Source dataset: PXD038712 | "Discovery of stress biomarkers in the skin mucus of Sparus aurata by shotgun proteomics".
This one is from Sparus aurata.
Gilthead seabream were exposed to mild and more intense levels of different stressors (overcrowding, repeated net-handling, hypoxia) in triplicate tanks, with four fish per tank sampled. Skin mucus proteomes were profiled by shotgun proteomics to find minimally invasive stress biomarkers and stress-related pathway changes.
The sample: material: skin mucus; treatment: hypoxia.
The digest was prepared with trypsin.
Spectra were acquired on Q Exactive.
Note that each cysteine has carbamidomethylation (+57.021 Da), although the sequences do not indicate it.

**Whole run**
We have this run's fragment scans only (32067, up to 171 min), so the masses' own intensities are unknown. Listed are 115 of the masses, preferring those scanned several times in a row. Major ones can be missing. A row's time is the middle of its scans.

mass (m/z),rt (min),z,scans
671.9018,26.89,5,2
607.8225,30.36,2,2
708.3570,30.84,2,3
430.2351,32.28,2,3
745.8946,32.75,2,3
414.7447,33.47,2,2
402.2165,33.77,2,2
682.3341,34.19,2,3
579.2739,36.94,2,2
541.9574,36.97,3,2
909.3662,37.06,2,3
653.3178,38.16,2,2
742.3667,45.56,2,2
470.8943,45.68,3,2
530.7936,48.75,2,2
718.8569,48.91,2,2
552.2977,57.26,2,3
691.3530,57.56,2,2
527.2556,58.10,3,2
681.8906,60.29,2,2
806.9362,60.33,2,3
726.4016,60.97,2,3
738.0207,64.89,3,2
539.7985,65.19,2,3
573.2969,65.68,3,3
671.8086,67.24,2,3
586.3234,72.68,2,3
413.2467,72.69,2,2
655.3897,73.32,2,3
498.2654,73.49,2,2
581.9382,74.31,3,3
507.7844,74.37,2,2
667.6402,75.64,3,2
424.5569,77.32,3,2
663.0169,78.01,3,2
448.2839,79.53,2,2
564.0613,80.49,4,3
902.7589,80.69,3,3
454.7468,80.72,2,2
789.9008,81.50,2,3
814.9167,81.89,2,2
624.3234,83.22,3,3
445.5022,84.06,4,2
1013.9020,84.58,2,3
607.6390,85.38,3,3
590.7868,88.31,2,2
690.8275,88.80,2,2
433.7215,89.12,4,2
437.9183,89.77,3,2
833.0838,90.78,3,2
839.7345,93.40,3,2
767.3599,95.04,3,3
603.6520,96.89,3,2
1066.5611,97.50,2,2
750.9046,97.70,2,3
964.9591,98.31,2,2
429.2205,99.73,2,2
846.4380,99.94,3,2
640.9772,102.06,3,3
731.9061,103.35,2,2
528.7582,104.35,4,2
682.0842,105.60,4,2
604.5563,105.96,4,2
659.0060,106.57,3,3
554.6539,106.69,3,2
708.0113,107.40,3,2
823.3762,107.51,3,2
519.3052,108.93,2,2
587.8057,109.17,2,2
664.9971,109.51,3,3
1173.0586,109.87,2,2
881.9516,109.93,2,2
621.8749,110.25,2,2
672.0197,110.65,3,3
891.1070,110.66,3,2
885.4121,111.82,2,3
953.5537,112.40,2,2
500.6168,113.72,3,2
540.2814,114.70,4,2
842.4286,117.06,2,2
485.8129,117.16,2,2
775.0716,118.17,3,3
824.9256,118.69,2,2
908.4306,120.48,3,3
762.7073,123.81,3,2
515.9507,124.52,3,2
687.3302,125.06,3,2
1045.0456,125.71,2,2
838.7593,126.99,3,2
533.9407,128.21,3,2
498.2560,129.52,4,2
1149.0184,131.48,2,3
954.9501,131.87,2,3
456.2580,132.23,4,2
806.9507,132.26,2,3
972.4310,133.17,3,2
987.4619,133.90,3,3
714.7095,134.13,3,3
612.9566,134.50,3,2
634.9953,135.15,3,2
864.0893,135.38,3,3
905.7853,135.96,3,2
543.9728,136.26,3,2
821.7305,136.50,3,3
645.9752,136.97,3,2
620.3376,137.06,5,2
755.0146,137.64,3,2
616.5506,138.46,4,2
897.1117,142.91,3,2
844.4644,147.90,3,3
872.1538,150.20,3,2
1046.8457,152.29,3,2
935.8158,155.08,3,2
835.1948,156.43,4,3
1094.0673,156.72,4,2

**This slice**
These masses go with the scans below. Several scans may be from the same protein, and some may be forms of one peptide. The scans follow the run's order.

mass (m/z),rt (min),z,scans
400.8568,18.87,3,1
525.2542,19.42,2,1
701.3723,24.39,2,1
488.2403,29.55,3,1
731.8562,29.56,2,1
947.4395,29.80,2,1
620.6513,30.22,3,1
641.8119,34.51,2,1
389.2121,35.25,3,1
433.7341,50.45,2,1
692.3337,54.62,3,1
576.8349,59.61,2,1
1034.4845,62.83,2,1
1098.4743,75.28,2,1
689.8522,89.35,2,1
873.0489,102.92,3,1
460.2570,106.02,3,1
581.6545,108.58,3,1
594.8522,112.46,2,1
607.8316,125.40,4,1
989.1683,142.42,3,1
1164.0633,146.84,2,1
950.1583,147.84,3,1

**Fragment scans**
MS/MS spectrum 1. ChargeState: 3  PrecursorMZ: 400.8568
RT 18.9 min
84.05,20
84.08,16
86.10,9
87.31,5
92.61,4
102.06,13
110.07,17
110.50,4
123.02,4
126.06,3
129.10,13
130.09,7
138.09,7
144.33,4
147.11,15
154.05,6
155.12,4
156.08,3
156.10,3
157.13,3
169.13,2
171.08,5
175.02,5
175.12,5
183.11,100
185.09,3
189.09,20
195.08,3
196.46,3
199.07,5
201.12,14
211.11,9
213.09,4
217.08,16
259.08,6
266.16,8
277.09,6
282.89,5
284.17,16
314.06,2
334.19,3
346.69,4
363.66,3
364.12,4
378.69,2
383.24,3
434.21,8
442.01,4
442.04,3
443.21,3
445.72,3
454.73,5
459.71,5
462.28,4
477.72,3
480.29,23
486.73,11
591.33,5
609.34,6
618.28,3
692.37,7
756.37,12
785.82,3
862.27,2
Ranking:
  EVSEM[+15.9949]EPVHK [99%]
Source protein: Plectin b (LOC115567390, A0A671WSJ2)
Peak labels: {"147.11": "y1", "284.17": "y2", "383.24": "y3", "480.29": "y4", "609.34": "y5", "756.37": "y6", "378.69": "y6^2", "443.21": "y7^2", "486.73": "y8^2", "129.10": "y1-H2O", "130.09": "y1-NH3", "266.16": "y2-H2O", "462.28": "y4-H2O", "591.33": "y5-H2O", "692.37": "y6-CH4SO", "346.69": "y6-CH4SO^2", "434.21": "y7-H2O^2", "454.73": "y8-CH4SO^2", "477.72": "y8-H2O^2", "211.11": "b2-H2O", "102.06": "a1", "201.12": "a2", "334.19": "int(PVH)", "364.12": "int(SEM[+15.9949])", "84.05": "imm(E-H2O)", "84.08": "imm(K-NH3)", "110.07": "imm(H)"}

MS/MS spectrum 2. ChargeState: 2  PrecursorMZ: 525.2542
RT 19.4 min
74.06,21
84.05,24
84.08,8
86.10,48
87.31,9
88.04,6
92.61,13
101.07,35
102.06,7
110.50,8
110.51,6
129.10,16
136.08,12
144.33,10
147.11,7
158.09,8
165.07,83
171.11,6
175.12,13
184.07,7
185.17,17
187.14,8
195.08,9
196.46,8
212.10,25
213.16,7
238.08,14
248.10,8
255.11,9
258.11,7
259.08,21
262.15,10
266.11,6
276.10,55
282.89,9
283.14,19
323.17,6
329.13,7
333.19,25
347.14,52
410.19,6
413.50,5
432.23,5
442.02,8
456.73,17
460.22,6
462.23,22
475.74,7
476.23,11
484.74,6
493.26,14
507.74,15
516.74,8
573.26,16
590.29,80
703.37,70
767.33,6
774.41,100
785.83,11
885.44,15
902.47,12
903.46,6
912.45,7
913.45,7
Ranking:
  M[+15.9949]QAIQEASR [99%]
Source protein: Plectin b (LOC115567390, A0A671WSJ2)
Peak labels: {"175.12": "y1", "262.15": "y2", "333.19": "y3", "462.23": "y4", "590.29": "y5", "703.37": "y6", "774.41": "y7", "902.47": "y8", "276.10": "b2", "347.14": "b3", "460.22": "b4", "158.09": "y1-NH3", "573.26": "y5-NH3", "885.44": "y8-NH3", "212.10": "b2-CH4SO", "259.08": "b2-NH3", "283.14": "b3-CH4SO", "329.13": "b3-H2O", "248.10": "a2", "432.23": "a4", "493.26": "precursor-CH4SO^2", "516.74": "precursor-NH3^2", "258.11": "int(QE)", "84.05": "imm(E-H2O)", "86.10": "imm(L/I)", "101.07": "imm(Q)", "102.06": "imm(E)"}

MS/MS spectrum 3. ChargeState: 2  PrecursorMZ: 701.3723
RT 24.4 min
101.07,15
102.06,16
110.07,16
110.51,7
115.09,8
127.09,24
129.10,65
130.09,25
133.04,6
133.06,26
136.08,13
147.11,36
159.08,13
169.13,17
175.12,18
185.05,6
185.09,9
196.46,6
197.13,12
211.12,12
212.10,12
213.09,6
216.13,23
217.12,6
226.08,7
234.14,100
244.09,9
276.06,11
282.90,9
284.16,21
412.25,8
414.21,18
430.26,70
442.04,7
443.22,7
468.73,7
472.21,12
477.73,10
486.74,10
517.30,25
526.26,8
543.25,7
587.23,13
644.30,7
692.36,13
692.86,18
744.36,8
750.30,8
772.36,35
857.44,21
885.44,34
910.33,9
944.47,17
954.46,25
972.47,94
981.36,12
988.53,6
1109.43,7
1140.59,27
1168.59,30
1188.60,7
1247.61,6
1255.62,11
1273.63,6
Ranking:
  ARADETQLSPVSK [99%]
Source protein: Plectin b (LOC115567390, A0A671WSJ2)
Peak labels: {"147.11": "y1", "234.14": "y2", "430.26": "y4", "517.30": "y5", "988.53": "y9", "414.21": "b4", "543.25": "b5", "644.30": "b6", "772.36": "b7", "885.44": "b8", "443.22": "b8^2", "972.47": "b9", "486.74": "b9^2", "1168.59": "b11", "1255.62": "b12", "129.10": "y1-H2O", "130.09": "y1-NH3", "216.13": "y2-H2O", "217.12": "y2-NH3", "412.25": "y4-H2O", "211.12": "b2-NH3", "954.46": "b9-H2O", "477.73": "b9-H2O^2", "526.26": "b10-H2O^2", "744.36": "a7", "857.44": "a8", "944.47": "a9", "1140.59": "a11", "692.36": "precursor-H2O^2", "692.86": "precursor-NH3^2", "169.13": "int(PV-CO)", "185.09": "int(SP)", "197.13": "int(PV)", "284.16": "int(SPV)", "101.07": "imm(Q)", "102.06": "imm(E)"}

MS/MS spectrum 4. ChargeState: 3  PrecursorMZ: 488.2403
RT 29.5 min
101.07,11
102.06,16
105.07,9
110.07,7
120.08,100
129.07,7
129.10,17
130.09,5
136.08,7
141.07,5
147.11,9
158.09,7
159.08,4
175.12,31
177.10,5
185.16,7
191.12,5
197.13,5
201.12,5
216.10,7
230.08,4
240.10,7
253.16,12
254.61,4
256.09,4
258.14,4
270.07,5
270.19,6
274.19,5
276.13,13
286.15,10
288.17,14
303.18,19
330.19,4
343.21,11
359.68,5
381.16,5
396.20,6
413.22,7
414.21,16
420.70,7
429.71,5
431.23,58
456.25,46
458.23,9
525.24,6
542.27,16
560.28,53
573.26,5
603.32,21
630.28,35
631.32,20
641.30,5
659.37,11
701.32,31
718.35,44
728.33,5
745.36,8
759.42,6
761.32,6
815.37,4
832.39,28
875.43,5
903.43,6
Ranking:
  LRADFDNAEQQR [99%]
Source protein: Plectin b (LOC115567390, A0A671WSJ2)
Peak labels: {"175.12": "y1", "303.18": "y2", "431.23": "y3", "560.28": "y4", "631.32": "y5", "745.36": "y6", "270.19": "b2", "456.25": "b4", "603.32": "b5", "718.35": "b6", "359.68": "b6^2", "832.39": "b7", "903.43": "b8", "158.09": "y1-NH3", "286.15": "y2-NH3", "413.22": "y3-H2O", "414.21": "y3-NH3", "542.27": "y4-H2O", "728.33": "y6-NH3", "253.16": "b2-NH3", "701.32": "b6-NH3", "815.37": "b7-NH3", "875.43": "a8", "230.08": "int(DN)", "101.07": "imm(Q)", "102.06": "imm(E)", "120.08": "imm(F)"}

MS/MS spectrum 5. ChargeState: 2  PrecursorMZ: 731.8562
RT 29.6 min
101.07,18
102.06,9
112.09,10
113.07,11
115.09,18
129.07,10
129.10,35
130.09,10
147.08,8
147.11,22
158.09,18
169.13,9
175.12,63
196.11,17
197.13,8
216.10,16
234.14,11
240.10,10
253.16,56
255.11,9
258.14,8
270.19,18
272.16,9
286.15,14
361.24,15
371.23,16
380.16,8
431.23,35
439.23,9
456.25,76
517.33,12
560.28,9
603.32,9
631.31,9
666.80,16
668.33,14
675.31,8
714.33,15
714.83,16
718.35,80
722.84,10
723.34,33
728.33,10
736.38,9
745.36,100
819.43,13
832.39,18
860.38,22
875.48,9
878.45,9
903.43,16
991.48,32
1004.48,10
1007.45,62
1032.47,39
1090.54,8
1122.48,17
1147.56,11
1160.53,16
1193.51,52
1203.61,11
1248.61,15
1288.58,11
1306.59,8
The same neutral mass as scan 4, at another charge and at about the same time. The peaks in common include scan 4's b6, b7, b8, y1, y3, y4, y5 and y6.
Ranking:
  LRADFDNAEQQR [99%]
Source protein: Plectin b (LOC115567390, A0A671WSJ2)
Peak labels: {"175.12": "y1", "431.23": "y3", "560.28": "y4", "631.31": "y5", "745.36": "y6", "860.38": "y7", "1007.45": "y8", "1122.48": "y9", "1193.51": "y10", "675.31": "y11^2", "270.19": "b2", "456.25": "b4", "603.32": "b5", "718.35": "b6", "832.39": "b7", "903.43": "b8", "1032.47": "b9", "1160.53": "b10", "1288.58": "b11", "158.09": "y1-NH3", "286.15": "y2-NH3", "728.33": "y6-NH3", "666.80": "y11-NH3^2", "253.16": "b2-NH3", "439.23": "b4-NH3", "1004.48": "a9", "722.84": "precursor-H2O^2", "723.34": "precursor-NH3^2", "101.07": "imm(Q)", "102.06": "imm(E)", "112.09": "imm(R-NH3)"}
Further peaks fit a co-eluting peptide: SQTGVGDLSTQNTR (2+, m/z 732.36): b2 216.10, y7 819.43, y9 991.48, y10 1090.54, y11 1147.56, y12 1248.61

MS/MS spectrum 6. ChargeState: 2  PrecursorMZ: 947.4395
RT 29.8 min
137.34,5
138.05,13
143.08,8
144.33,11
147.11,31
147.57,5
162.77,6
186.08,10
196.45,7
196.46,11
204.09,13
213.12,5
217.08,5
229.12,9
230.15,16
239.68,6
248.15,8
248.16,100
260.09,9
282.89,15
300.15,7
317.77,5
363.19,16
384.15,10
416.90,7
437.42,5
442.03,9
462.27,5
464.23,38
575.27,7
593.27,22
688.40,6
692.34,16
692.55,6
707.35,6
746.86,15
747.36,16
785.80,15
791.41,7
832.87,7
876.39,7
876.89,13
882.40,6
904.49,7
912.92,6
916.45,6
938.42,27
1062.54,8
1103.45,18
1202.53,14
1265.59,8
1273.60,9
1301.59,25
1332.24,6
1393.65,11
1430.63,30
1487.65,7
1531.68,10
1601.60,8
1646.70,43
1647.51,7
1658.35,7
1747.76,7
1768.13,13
Ranking:
  AASGDVESDRDVVETDTK [99%]
Source protein: Scaffold attachment factor B (safb, A0A671VNI5)
Peak labels: {"147.11": "y1", "248.16": "y2", "363.19": "y3", "464.23": "y4", "593.27": "y5", "692.34": "y6", "791.41": "y7", "1062.54": "y9", "1393.65": "y12", "746.86": "y13^2", "832.87": "y15^2", "876.39": "y16^2", "143.08": "b2", "1103.45": "b11", "1202.53": "b12", "1301.59": "b13", "1430.63": "b14", "1531.68": "b15", "1646.70": "b16", "1747.76": "b17", "230.15": "y2-H2O", "575.27": "y5-H2O", "384.15": "b5-H2O", "1273.60": "a13", "938.42": "precursor-H2O^2", "217.08": "int(ES)", "229.12": "int(VE)", "260.09": "int(SGD)", "747.36": "y13^2 M+1", "876.89": "y16^2 M+1"}

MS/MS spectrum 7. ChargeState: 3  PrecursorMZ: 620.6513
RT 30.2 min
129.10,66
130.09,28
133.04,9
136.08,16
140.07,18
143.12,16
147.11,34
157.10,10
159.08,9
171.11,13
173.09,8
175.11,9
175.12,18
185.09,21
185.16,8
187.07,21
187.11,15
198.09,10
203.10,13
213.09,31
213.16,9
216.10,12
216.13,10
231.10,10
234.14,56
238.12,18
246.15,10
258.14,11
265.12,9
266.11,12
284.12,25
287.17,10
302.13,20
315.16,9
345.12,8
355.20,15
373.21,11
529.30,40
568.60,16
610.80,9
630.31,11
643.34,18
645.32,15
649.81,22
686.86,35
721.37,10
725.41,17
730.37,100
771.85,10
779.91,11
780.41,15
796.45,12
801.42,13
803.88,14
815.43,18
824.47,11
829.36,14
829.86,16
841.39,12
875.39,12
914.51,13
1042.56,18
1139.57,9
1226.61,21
Ranking:
  ETAVSSGSVQIRPAQDSK [99%]
Source protein: C2 NT-type domain-containing protein (LOC115594667, A0A671VKF8)
Peak labels: {"147.11": "y1", "234.14": "y2", "645.32": "y6", "801.42": "y7", "914.51": "y8", "1042.56": "y9", "643.34": "y12^2", "686.86": "y13^2", "730.37": "y14^2", "779.91": "y15^2", "815.43": "y16^2", "231.10": "b2", "302.13": "b3", "129.10": "y1-H2O", "130.09": "y1-NH3", "216.13": "y2-H2O", "721.37": "y14-H2O^2", "213.09": "b2-H2O", "284.12": "b3-H2O", "203.10": "a2", "143.12": "int(AV-CO)", "171.11": "int(AV)", "173.09": "int(TA)", "187.11": "int(VS)", "258.14": "int(AVS)", "780.41": "y15^2 M+1"}
Further peaks fit a co-eluting peptide: ASGVQAPVPPSTK (2+, m/z 619.84): b2 159.08, b3 216.10, b4 315.16, y5 529.30, y7 725.41, y8 796.45

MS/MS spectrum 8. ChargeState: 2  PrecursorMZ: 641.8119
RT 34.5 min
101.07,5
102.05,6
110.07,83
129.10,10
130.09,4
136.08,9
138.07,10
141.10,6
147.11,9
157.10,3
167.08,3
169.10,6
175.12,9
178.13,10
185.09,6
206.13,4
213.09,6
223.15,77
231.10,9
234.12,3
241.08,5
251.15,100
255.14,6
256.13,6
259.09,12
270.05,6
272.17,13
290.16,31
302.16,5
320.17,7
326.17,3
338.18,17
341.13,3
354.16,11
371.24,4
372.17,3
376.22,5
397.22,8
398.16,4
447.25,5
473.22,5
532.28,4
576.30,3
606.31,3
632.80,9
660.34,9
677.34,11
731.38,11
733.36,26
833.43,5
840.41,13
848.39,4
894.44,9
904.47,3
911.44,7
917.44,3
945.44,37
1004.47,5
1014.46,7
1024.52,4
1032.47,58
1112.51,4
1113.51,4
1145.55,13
Ranking:
  EELAYTEAQTK [99%]
Source protein: Plectin b (LOC115567390, A0A671WSJ2)
Peak labels: {"147.11": "y1", "376.22": "y3", "447.25": "y4", "576.30": "y5", "677.34": "y6", "840.41": "y7", "911.44": "y8", "1024.52": "y9", "259.09": "b2", "372.17": "b3", "129.10": "y1-H2O", "130.09": "y1-NH3", "241.08": "b2-H2O", "354.16": "b3-H2O", "102.05": "a1", "231.10": "a2", "632.80": "precursor-H2O^2", "101.07": "imm(Q)", "136.08": "imm(Y)"}

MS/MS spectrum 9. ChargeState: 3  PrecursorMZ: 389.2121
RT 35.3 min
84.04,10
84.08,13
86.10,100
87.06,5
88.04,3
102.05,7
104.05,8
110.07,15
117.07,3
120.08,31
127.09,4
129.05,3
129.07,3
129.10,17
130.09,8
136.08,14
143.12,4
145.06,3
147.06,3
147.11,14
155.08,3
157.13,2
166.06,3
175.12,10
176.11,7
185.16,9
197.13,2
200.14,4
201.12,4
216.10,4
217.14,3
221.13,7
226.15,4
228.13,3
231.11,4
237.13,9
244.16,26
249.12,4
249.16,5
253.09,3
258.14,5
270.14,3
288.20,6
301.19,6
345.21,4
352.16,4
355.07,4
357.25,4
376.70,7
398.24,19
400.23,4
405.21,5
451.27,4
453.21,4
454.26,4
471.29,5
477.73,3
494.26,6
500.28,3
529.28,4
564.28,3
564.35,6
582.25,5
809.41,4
Ranking:
  SGLVGPELHEK [99%]
Source protein: Plectin b (LOC115567390, A0A671WSJ2)
Peak labels: {"147.11": "y1", "376.70": "y6^2", "809.41": "y7", "405.21": "y7^2", "145.06": "b2", "258.14": "b3", "129.10": "y1-H2O", "130.09": "y1-NH3", "117.07": "a2", "84.04": "imm(E-H2O)", "84.08": "imm(K-NH3)", "86.10": "imm(L/I)", "102.05": "imm(E)", "110.07": "imm(H)"}

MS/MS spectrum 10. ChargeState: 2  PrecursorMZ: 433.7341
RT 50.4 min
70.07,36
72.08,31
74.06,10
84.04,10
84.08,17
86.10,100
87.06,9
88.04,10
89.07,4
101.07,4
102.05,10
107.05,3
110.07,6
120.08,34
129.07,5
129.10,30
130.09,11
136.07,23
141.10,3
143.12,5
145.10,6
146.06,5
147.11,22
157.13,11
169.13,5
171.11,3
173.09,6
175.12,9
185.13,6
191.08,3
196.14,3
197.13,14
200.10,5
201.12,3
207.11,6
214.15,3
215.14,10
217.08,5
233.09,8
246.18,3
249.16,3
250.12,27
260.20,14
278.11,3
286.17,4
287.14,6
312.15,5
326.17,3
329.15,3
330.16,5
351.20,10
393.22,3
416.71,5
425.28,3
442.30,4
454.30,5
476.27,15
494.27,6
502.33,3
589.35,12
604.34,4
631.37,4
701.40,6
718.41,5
Ranking:
  NYLSEIK [90%]
Source protein: Plectin b (LOC115567390, A0A671WSJ2)
Peak labels: {"147.11": "y1", "260.20": "y2", "476.27": "y4", "589.35": "y5", "278.11": "b2", "129.10": "y1-H2O", "130.09": "y1-NH3", "286.17": "y5-H2O^2", "87.06": "a1", "250.12": "a2", "312.15": "int(LSE-H2O)", "330.16": "int(LSE)", "84.04": "imm(E-H2O)", "84.08": "imm(K-NH3)", "86.10": "imm(L/I)", "102.05": "imm(E)", "136.07": "imm(Y)"}

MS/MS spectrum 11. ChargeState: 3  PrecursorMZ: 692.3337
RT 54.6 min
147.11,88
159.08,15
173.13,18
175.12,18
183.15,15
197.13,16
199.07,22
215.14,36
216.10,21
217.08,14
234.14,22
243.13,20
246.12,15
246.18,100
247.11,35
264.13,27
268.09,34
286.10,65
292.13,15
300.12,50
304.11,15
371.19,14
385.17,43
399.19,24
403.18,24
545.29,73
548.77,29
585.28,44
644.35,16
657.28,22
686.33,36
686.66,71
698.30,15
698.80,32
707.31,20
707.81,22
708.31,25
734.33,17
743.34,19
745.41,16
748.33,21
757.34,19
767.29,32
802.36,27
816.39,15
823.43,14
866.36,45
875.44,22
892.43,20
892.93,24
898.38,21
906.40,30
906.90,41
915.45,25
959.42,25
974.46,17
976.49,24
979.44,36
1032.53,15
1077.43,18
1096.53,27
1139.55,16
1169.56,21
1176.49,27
Ranking:
  QYEDCLREVHTVPSDVK [90%]
Source protein: Plectin b (LOC115567390, A0A671WSJ2)
Peak labels: {"147.11": "y1", "246.18": "y2", "545.29": "y5", "644.35": "y6", "745.41": "y7", "892.43": "y15^2", "292.13": "b2", "1077.43": "b8-NH3", "1176.49": "b9-NH3", "657.28": "b10-NH3^2", "707.31": "b11-H2O^2", "707.81": "b11-NH3^2", "757.34": "b12-NH3^2", "906.40": "b15-H2O^2", "906.90": "b15-NH3^2", "264.13": "a2", "686.33": "precursor-H2O^3", "686.66": "precursor-NH3^3", "300.12": "int(PSD)", "399.19": "int(VPSD)", "708.31": "b11-NH3^2 M+1", "892.93": "y15^2 M+1"}

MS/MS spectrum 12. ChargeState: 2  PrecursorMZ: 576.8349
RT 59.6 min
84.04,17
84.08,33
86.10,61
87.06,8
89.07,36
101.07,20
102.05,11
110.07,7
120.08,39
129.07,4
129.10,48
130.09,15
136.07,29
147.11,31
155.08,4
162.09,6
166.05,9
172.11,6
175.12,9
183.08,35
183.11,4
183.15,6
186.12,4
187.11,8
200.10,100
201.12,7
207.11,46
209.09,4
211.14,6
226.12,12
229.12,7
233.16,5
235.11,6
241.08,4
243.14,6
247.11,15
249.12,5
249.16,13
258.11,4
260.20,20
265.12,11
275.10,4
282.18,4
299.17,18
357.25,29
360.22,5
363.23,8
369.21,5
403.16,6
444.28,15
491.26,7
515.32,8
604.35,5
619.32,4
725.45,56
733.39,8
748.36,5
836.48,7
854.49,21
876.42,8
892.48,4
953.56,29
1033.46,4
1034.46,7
Ranking:
  AQVEPLASPLK [99%]
Source protein: Plectin b (LOC115567390, A0A671WSJ2)
Peak labels: {"147.11": "y1", "260.20": "y2", "357.25": "y3", "444.28": "y4", "515.32": "y5", "725.45": "y7", "363.23": "y7^2", "854.49": "y8", "953.56": "y9", "200.10": "b2", "299.17": "b3", "129.10": "y1-H2O", "130.09": "y1-NH3", "249.16": "y5-H2O^2", "836.48": "y8-H2O", "183.08": "b2-NH3", "172.11": "a2", "183.15": "int(PL-CO)", "201.12": "int(VE-CO)", "211.14": "int(PL)", "229.12": "int(VE)", "282.18": "int(PLA)", "369.21": "int(PLAS)", "84.04": "imm(E-H2O)", "84.08": "imm(K-NH3)", "86.10": "imm(L/I)", "101.07": "imm(Q)", "102.05": "imm(E)"}

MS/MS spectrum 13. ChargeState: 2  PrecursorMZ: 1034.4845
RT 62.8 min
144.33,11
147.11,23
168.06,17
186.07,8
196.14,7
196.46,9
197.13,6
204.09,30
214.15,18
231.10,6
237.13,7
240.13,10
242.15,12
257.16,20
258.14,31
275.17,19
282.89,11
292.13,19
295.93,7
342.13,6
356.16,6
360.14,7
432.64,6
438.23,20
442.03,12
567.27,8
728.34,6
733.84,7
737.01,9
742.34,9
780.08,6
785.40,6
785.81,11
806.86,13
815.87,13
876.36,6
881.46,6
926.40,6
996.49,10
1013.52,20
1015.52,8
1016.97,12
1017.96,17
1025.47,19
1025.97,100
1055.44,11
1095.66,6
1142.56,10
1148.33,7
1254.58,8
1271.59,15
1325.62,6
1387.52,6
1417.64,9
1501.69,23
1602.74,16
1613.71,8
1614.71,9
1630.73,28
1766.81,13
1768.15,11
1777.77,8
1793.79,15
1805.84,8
Ranking:
  QLMQQRLDEETEEYQK [99%]
Source protein: Plectin b (LOC115567390, A0A671WSJ2)
Peak labels: {"147.11": "y1", "275.17": "y2", "438.23": "y3", "567.27": "y4", "926.40": "y7", "1055.44": "y8", "242.15": "b2", "785.40": "b6", "1013.52": "b8", "1142.56": "b9", "1271.59": "b10", "1501.69": "b12", "1630.73": "b13", "815.87": "b13^2", "1793.79": "b14", "257.16": "y2-H2O", "258.14": "y2-NH3", "356.16": "b3-NH3", "881.46": "b7-NH3", "996.49": "b8-NH3", "1254.58": "b10-NH3", "742.34": "b12-H2O^2", "1613.71": "b13-NH3", "806.86": "b13-H2O^2", "214.15": "a2", "1602.74": "a13", "1025.47": "precursor-H2O^2", "1025.97": "precursor-NH3^2", "231.10": "int(ET)", "292.13": "int(YQ)", "342.13": "int(EET-H2O)", "360.14": "int(EET)", "1614.71": "b13-NH3 M+1"}

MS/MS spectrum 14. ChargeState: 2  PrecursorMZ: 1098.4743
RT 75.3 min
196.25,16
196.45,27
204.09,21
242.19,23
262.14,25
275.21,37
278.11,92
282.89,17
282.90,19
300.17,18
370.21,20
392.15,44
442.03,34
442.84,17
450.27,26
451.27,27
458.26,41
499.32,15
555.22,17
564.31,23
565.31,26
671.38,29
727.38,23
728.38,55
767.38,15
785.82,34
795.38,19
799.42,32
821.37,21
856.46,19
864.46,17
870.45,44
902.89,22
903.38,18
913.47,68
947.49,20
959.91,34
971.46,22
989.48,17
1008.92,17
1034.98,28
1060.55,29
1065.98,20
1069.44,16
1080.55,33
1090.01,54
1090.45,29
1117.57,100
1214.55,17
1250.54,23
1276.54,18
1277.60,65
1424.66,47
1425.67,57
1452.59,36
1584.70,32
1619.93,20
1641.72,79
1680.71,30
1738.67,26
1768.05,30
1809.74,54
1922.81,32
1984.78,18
Ranking:
  YNNYGCFCGFGGQGRPVDK [99%]
Source protein: Phospholipase A2 (LOC115581315, A0A671U8E6)
Peak labels: {"262.14": "y2", "458.26": "y4", "671.38": "y6", "856.46": "y8", "913.47": "y9", "1060.55": "y10", "1117.57": "y11", "1277.60": "y12", "1424.66": "y13", "1584.70": "y14", "1641.72": "y15", "821.37": "y15^2", "902.89": "y16^2", "959.91": "y17^2", "278.11": "b2", "392.15": "b3", "555.22": "b4", "1738.67": "b15", "1425.67": "y13 M+1"}
Further peaks fit a co-eluting peptide: GAFCDDDRITVSDVEEIKK (2+, m/z 1099.03): y2 275.21, y8 947.49, b11 1250.54, b13 1452.59, b15 1680.71, b16 1809.74

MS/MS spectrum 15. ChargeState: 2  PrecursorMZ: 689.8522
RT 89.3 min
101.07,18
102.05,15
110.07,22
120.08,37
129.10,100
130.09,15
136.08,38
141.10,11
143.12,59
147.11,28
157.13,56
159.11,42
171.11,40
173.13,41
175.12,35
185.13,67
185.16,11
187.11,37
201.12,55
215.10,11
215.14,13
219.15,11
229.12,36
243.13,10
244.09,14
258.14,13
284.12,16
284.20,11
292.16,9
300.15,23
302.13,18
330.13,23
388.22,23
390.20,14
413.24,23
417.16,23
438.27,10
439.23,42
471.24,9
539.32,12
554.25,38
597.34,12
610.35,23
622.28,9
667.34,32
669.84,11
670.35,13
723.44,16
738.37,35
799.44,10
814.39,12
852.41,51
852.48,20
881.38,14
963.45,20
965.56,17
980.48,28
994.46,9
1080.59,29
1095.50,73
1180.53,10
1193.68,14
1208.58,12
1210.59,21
Ranking:
  GLIDQNALDTYR [99%]
Source protein: Plectin b (LOC115567390, A0A671WSJ2)
Peak labels: {"175.12": "y1", "439.23": "y3", "554.25": "y4", "667.34": "y5", "738.37": "y6", "980.48": "y8", "1095.50": "y9", "1208.58": "y10", "171.11": "b2", "284.20": "b3", "963.45": "y8-NH3", "143.12": "a2", "300.15": "int(ALD)", "101.07": "imm(Q)", "136.08": "imm(Y)"}
Further peaks fit a co-eluting peptide: LALDIEIATYKK (2+, m/z 689.40): y1 147.11, b2 185.13, b4 413.24, y3 438.27, y4 539.32, y5 610.35, y6 723.44, y7 852.48, y8 965.56, y9 1080.59, y10 1193.68

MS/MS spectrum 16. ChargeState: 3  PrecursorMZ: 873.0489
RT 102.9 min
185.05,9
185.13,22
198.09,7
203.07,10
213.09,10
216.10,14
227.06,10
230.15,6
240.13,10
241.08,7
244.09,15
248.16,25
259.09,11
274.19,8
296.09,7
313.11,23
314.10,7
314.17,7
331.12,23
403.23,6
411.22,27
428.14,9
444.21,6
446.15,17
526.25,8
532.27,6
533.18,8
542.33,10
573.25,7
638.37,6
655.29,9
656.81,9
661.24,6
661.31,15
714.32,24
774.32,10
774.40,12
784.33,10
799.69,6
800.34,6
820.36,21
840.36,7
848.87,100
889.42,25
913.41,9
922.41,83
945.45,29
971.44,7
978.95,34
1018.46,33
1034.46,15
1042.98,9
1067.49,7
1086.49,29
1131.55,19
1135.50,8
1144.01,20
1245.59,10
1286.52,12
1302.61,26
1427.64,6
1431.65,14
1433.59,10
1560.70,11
Ranking:
  DSQDSQLFGPDDRMQIEEDYTK [99%]
Source protein: Plectin b (LOC115567390, A0A671WSJ2)
Peak labels: {"248.16": "y2", "411.22": "y3", "526.25": "y4", "655.29": "y5", "784.33": "y6", "656.81": "y10^2", "1427.64": "y11", "714.32": "y11^2", "820.36": "y13^2", "848.87": "y14^2", "922.41": "y15^2", "978.95": "y16^2", "1042.98": "y17^2", "1086.49": "y18^2", "1144.01": "y19^2", "203.07": "b2", "331.12": "b3", "446.15": "b4", "533.18": "b5", "661.24": "b6", "774.32": "b7", "230.15": "y2-H2O", "840.36": "y14-NH3^2", "913.41": "y15-H2O^2", "1034.46": "y17-NH3^2", "1135.50": "y19-NH3^2", "185.05": "b2-H2O", "313.11": "b3-H2O", "314.10": "b3-NH3", "428.14": "b4-H2O", "198.09": "int(SQ-H2O)", "213.09": "int(PD)", "216.10": "int(SQ)", "241.08": "int(EE-H2O)", "244.09": "int(QD)", "259.09": "int(EE)", "444.21": "int(DSQL)"}

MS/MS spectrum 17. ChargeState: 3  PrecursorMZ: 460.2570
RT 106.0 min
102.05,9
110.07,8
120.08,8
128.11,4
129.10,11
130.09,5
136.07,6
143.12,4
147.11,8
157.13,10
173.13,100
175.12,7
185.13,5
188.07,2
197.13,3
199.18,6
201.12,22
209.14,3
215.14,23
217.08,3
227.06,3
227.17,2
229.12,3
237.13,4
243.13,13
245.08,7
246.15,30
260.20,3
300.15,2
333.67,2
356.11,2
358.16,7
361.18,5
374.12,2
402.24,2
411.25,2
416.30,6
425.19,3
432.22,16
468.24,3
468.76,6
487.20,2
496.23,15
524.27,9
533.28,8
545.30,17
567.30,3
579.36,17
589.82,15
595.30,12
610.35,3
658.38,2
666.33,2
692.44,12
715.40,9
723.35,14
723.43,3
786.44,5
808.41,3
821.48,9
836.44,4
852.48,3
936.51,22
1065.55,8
Ranking:
  SLLEDELYRLK [99%]
Source protein: Plectin b (LOC115567390, A0A671WSJ2)
Peak labels: {"147.11": "y1", "260.20": "y2", "416.30": "y3", "579.36": "y4", "692.44": "y5", "821.48": "y6", "411.25": "y6^2", "936.51": "y7", "468.76": "y7^2", "1065.55": "y8", "533.28": "y8^2", "589.82": "y9^2", "201.12": "b2", "129.10": "y1-H2O", "130.09": "y1-NH3", "402.24": "y6-H2O^2", "524.27": "y8-H2O^2", "173.13": "a2", "199.18": "int(LL-CO)", "215.14": "int(LE-CO)", "217.08": "int(ED-CO)", "227.06": "int(ED-H2O)", "227.17": "int(LL)", "243.13": "int(LE)", "245.08": "int(ED)", "356.11": "int(EDE-H2O)", "358.16": "int(LED)", "374.12": "int(EDE)", "487.20": "int(LEDE)", "102.05": "imm(E)", "136.07": "imm(Y)"}
Further peaks fit a co-eluting peptide: HVGMAVAGLLADAR (3+, m/z 460.92): y1 175.12, b2 237.13, y2 246.15, y3 361.18, b4 425.19, y4 432.22, b5 496.23, y5 545.30, b6 595.30, y6 658.38, b7 666.33, y7 715.40, b8 723.35, y8 786.44, b9 836.44

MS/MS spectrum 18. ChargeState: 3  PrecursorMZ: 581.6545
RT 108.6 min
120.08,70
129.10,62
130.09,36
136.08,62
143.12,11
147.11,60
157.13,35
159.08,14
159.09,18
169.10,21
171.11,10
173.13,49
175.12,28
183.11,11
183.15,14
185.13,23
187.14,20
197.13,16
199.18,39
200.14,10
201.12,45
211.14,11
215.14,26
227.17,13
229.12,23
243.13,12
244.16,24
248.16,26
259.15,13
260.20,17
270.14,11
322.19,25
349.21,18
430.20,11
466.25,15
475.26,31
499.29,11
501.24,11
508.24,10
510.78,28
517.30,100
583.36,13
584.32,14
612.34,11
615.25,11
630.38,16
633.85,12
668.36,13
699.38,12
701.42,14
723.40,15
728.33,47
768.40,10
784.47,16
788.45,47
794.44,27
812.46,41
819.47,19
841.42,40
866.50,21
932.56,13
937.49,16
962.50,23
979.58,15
Ranking:
  LRNLDSLHAFVSAATK [98%]
Source protein: Plectin b (LOC115567390, A0A671WSJ2)
Peak labels: {"147.11": "y1", "248.16": "y2", "723.40": "y7", "794.44": "y8", "466.25": "y9^2", "612.34": "b5", "699.38": "b6", "812.46": "b7", "475.26": "b8^2", "510.78": "b9^2", "584.32": "b10^2", "633.85": "b11^2", "129.10": "y1-H2O", "130.09": "y1-NH3", "668.36": "b12-H2O^2", "784.47": "a7", "322.19": "int(LHA)", "120.08": "imm(F)"}
Further peaks fit a co-eluting peptide: LSDHFQLLSALPATTK (3+, m/z 581.32): b2 201.12, y3 349.21, y5 517.30, y6 630.38, y7 701.42, b6 728.33, y8 788.45, b7 841.42

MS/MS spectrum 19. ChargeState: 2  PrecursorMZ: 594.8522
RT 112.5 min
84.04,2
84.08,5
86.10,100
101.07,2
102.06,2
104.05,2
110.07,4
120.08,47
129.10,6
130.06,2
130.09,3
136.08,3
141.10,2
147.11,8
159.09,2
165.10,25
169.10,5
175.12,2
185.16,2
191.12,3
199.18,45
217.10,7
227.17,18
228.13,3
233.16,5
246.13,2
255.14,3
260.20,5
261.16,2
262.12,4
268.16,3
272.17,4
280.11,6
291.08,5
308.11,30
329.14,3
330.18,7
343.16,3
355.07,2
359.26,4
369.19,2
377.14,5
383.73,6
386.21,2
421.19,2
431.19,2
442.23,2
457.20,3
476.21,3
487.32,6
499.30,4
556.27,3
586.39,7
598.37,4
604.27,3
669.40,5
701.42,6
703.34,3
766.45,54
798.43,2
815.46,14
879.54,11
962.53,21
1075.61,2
Ranking:
  LLFNDVQVLK [99%]
Source protein: Plectin b (LOC115567390, A0A671WSJ2)
Peak labels: {"147.11": "y1", "260.20": "y2", "359.26": "y3", "487.32": "y4", "586.39": "y5", "701.42": "y6", "815.46": "y7", "962.53": "y8", "1075.61": "y9", "227.17": "b2", "129.10": "y1-H2O", "130.09": "y1-NH3", "798.43": "y7-NH3", "199.18": "a2", "228.13": "int(VQ)", "233.16": "int(LF-CO)", "261.16": "int(LF)", "262.12": "int(FN)", "329.14": "int(NDV)", "343.16": "int(DVQ)", "377.14": "int(FND)", "442.23": "int(DVQV)", "457.20": "int(NDVQ)", "476.21": "int(FNDV)", "84.04": "imm(Q-NH3)", "84.08": "imm(K-NH3)", "86.10": "imm(L/I)", "101.07": "imm(Q)", "120.08": "imm(F)"}
Further peaks fit a co-eluting peptide: FCLPAVLNPR (2+, m/z 593.82): y1 175.12, y2 272.17, b2 308.11, y3 386.21, b3 421.19, y4 499.30, y5 598.37, y6 669.40, y7 766.45, y8 879.54

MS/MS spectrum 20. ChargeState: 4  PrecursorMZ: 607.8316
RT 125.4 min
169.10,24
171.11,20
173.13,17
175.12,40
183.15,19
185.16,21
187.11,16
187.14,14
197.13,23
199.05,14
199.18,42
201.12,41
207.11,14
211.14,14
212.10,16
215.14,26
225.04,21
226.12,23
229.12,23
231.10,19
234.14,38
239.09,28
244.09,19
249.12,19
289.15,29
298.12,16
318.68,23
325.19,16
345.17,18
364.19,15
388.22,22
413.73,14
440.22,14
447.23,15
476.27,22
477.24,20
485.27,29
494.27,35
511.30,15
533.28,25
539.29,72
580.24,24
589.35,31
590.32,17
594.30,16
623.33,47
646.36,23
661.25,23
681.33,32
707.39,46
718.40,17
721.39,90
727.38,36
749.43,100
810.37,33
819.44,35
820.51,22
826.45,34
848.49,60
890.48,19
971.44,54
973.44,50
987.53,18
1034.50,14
Ranking:
  KNEITFDGLRAPVPATELLESK [90%]
Source protein: Plectin b (LOC115567390, A0A671WSJ2)
Peak labels: {"234.14": "y2", "476.27": "y4", "589.35": "y5", "718.40": "y6", "819.44": "y7", "890.48": "y8", "987.53": "y9", "494.27": "y9^2", "485.27": "b4", "623.33": "b11^2", "721.39": "b13^2", "345.17": "y3-H2O", "226.12": "b2-NH3"}

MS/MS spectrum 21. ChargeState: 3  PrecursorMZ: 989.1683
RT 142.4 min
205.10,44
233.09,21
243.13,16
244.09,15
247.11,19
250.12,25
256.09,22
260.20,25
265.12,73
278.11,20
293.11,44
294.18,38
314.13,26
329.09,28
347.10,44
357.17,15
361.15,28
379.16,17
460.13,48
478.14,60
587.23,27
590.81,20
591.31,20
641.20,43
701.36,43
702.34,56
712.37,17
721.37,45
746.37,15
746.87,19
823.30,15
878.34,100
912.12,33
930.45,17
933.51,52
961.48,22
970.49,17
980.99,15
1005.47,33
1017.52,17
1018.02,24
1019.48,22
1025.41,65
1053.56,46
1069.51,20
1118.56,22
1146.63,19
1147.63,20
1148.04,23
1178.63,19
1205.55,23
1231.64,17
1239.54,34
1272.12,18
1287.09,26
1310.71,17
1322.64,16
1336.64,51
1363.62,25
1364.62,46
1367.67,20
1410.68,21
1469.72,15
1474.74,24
Ranking:
  STTTTRLEDLLQDAVEEREQLNEFK [90%]
Source protein: Plectin b (LOC115567390, A0A671WSJ2)
Peak labels: {"294.18": "y2", "746.37": "y12^2", "980.99": "y16^2", "1005.47": "b9", "1118.56": "b10", "1231.64": "b11", "1474.74": "b13", "1272.12": "b22^2", "1336.64": "b23^2", "702.34": "y11-NH3^2", "746.87": "y12^2 M+1"}

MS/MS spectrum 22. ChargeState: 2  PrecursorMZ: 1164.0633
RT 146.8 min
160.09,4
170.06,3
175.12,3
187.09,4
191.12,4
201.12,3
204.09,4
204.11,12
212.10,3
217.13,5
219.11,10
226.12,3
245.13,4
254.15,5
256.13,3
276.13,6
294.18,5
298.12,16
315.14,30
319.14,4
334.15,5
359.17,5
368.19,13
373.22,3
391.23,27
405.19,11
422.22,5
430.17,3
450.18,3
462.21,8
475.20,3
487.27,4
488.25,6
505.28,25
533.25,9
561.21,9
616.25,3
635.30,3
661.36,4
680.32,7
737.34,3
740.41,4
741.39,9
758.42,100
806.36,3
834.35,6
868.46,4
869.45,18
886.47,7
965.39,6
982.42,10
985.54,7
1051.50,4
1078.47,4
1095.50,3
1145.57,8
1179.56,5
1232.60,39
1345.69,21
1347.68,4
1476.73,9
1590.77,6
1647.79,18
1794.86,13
Ranking:
  AFWQFGNMISCVQPGVNPFK [99%]
Source protein: Phospholipase A2 (LOC115581315, A0A671U8E6)
Peak labels: {"294.18": "y2", "391.23": "y3", "505.28": "y4", "661.36": "y6", "758.42": "y7", "886.47": "y8", "985.54": "y9", "1145.57": "y10", "1232.60": "y11", "1345.69": "y12", "1476.73": "y13", "1590.77": "y14", "1647.79": "y15", "1794.86": "y16", "219.11": "b2", "405.19": "b3", "533.25": "b4", "680.32": "b5", "737.34": "b6", "982.42": "b8", "1095.50": "b9", "373.22": "y3-H2O", "487.27": "y4-H2O", "488.25": "y4-NH3", "741.39": "y7-NH3", "869.45": "y8-NH3", "834.35": "b7-NH3", "965.39": "b8-NH3", "1078.47": "b9-NH3", "191.12": "a2", "201.12": "int(IS)", "212.10": "int(NP)", "217.13": "int(PF-CO)", "226.12": "int(QP)", "245.13": "int(PF)", "254.15": "int(PGV)", "276.13": "int(QF)", "315.14": "int(WQ)", "319.14": "int(FGN)", "334.15": "int(FW)", "359.17": "int(NMI)", "368.19": "int(PGVN)", "450.18": "int(FGNM)", "462.21": "int(FWQ)", "475.20": "int(SCVQ)"}

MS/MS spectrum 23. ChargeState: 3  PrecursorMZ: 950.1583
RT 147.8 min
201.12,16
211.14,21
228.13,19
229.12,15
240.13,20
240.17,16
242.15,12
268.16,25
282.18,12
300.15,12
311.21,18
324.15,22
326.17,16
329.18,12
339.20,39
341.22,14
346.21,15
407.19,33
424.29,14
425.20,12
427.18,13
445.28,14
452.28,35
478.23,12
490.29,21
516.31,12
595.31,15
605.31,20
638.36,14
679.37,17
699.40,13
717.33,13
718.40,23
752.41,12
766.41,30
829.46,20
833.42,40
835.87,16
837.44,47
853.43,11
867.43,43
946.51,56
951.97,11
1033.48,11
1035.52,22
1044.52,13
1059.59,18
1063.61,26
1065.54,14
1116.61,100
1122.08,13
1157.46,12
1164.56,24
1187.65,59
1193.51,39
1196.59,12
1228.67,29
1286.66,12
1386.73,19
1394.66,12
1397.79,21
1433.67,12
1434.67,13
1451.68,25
Ranking:
  APAVIWNDPAEETGPIAGILDIDTLEK [99%]
Source protein: Plectin b (LOC115567390, A0A671WSJ2)
Peak labels: {"490.29": "y4", "605.31": "y5", "718.40": "y6", "833.42": "y7", "946.51": "y8", "1059.59": "y9", "1116.61": "y10", "1187.65": "y11", "1397.79": "y13", "699.40": "y13^2", "240.13": "b3", "339.20": "b4", "452.28": "b5", "638.36": "b6", "752.41": "b7", "867.43": "b8", "1035.52": "b10", "1164.56": "b11", "1394.66": "b13", "1451.68": "b14", "1433.67": "b14-H2O", "311.21": "a4", "424.29": "a5", "201.12": "int(LD-CO)", "211.14": "int(PI)", "229.12": "int(LD)", "242.15": "int(IAG)", "268.16": "int(PAV)", "282.18": "int(PIA)", "427.18": "int(PAEE)", "1434.67": "b14-H2O M+1"}

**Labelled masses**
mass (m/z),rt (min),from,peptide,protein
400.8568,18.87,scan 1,EVSEM[+15.9949]EPVHK,Plectin b (A0A671WSJ2)
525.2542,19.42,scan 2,M[+15.9949]QAIQEASR,Plectin b (A0A671WSJ2)
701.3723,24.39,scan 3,ARADETQLSPVSK,Plectin b (A0A671WSJ2)
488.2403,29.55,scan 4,LRADFDNAEQQR,Plectin b (A0A671WSJ2)
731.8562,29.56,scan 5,LRADFDNAEQQR,Plectin b (A0A671WSJ2)
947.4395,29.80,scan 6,AASGDVESDRDVVETDTK,safb
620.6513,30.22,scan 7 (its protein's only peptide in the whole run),ETAVSSGSVQIRPAQDSK,C2 NT-type domain-containing protein (A0A671VKF8) (rests on one peptide)
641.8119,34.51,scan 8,EELAYTEAQTK,Plectin b (A0A671WSJ2)
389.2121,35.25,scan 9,SGLVGPELHEK,Plectin b (A0A671WSJ2)
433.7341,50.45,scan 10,NYLSEIK,Plectin b (A0A671WSJ2)
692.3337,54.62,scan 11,QYEDCLREVHTVPSDVK,Plectin b (A0A671WSJ2)
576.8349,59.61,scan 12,AQVEPLASPLK,Plectin b (A0A671WSJ2)
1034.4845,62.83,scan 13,QLMQQRLDEETEEYQK,Plectin b (A0A671WSJ2)
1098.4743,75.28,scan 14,YNNYGCFCGFGGQGRPVDK,Phospholipase A2 (A0A671U8E6)
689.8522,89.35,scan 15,GLIDQNALDTYR,Plectin b (A0A671WSJ2)
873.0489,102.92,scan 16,DSQDSQLFGPDDRMQIEEDYTK,Plectin b (A0A671WSJ2)
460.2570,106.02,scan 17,SLLEDELYRLK,Plectin b (A0A671WSJ2)
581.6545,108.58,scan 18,LRNLDSLHAFVSAATK,Plectin b (A0A671WSJ2)
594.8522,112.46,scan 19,LLFNDVQVLK,Plectin b (A0A671WSJ2)
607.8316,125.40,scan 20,KNEITFDGLRAPVPATELLESK,Plectin b (A0A671WSJ2)
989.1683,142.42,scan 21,STTTTRLEDLLQDAVEEREQLNEFK,Plectin b (A0A671WSJ2)
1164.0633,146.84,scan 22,AFWQFGNMISCVQPGVNPFK,Phospholipase A2 (A0A671U8E6)
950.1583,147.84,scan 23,APAVIWNDPAEETGPIAGILDIDTLEK,Plectin b (A0A671WSJ2)

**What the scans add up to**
- Scans 1, 2, 3, 4, 5, 8, 9, 10, 11, 12, 13, 15, 16, 17, 18, 19, 20, 21 and 23: 18 peptides of Plectin b (LOC115567390, A0A671WSJ2). These scans cover residues 503-512, 610-622, 647-662, 789-813, 972-993, 1038-1044, 1161-1177, 1345-1355, 1772-1794, 2361-2369, 2396-2411, 3013-3034, 3053-3062, 3265-3275, 3459-3469, 4249-4260 and 4307-4333 of its 4581 residues.
- Scans 14 and 22: 2 peptides of Phospholipase A2 (LOC115581315, A0A671U8E6). These scans cover residues 26-64 of its 155 residues.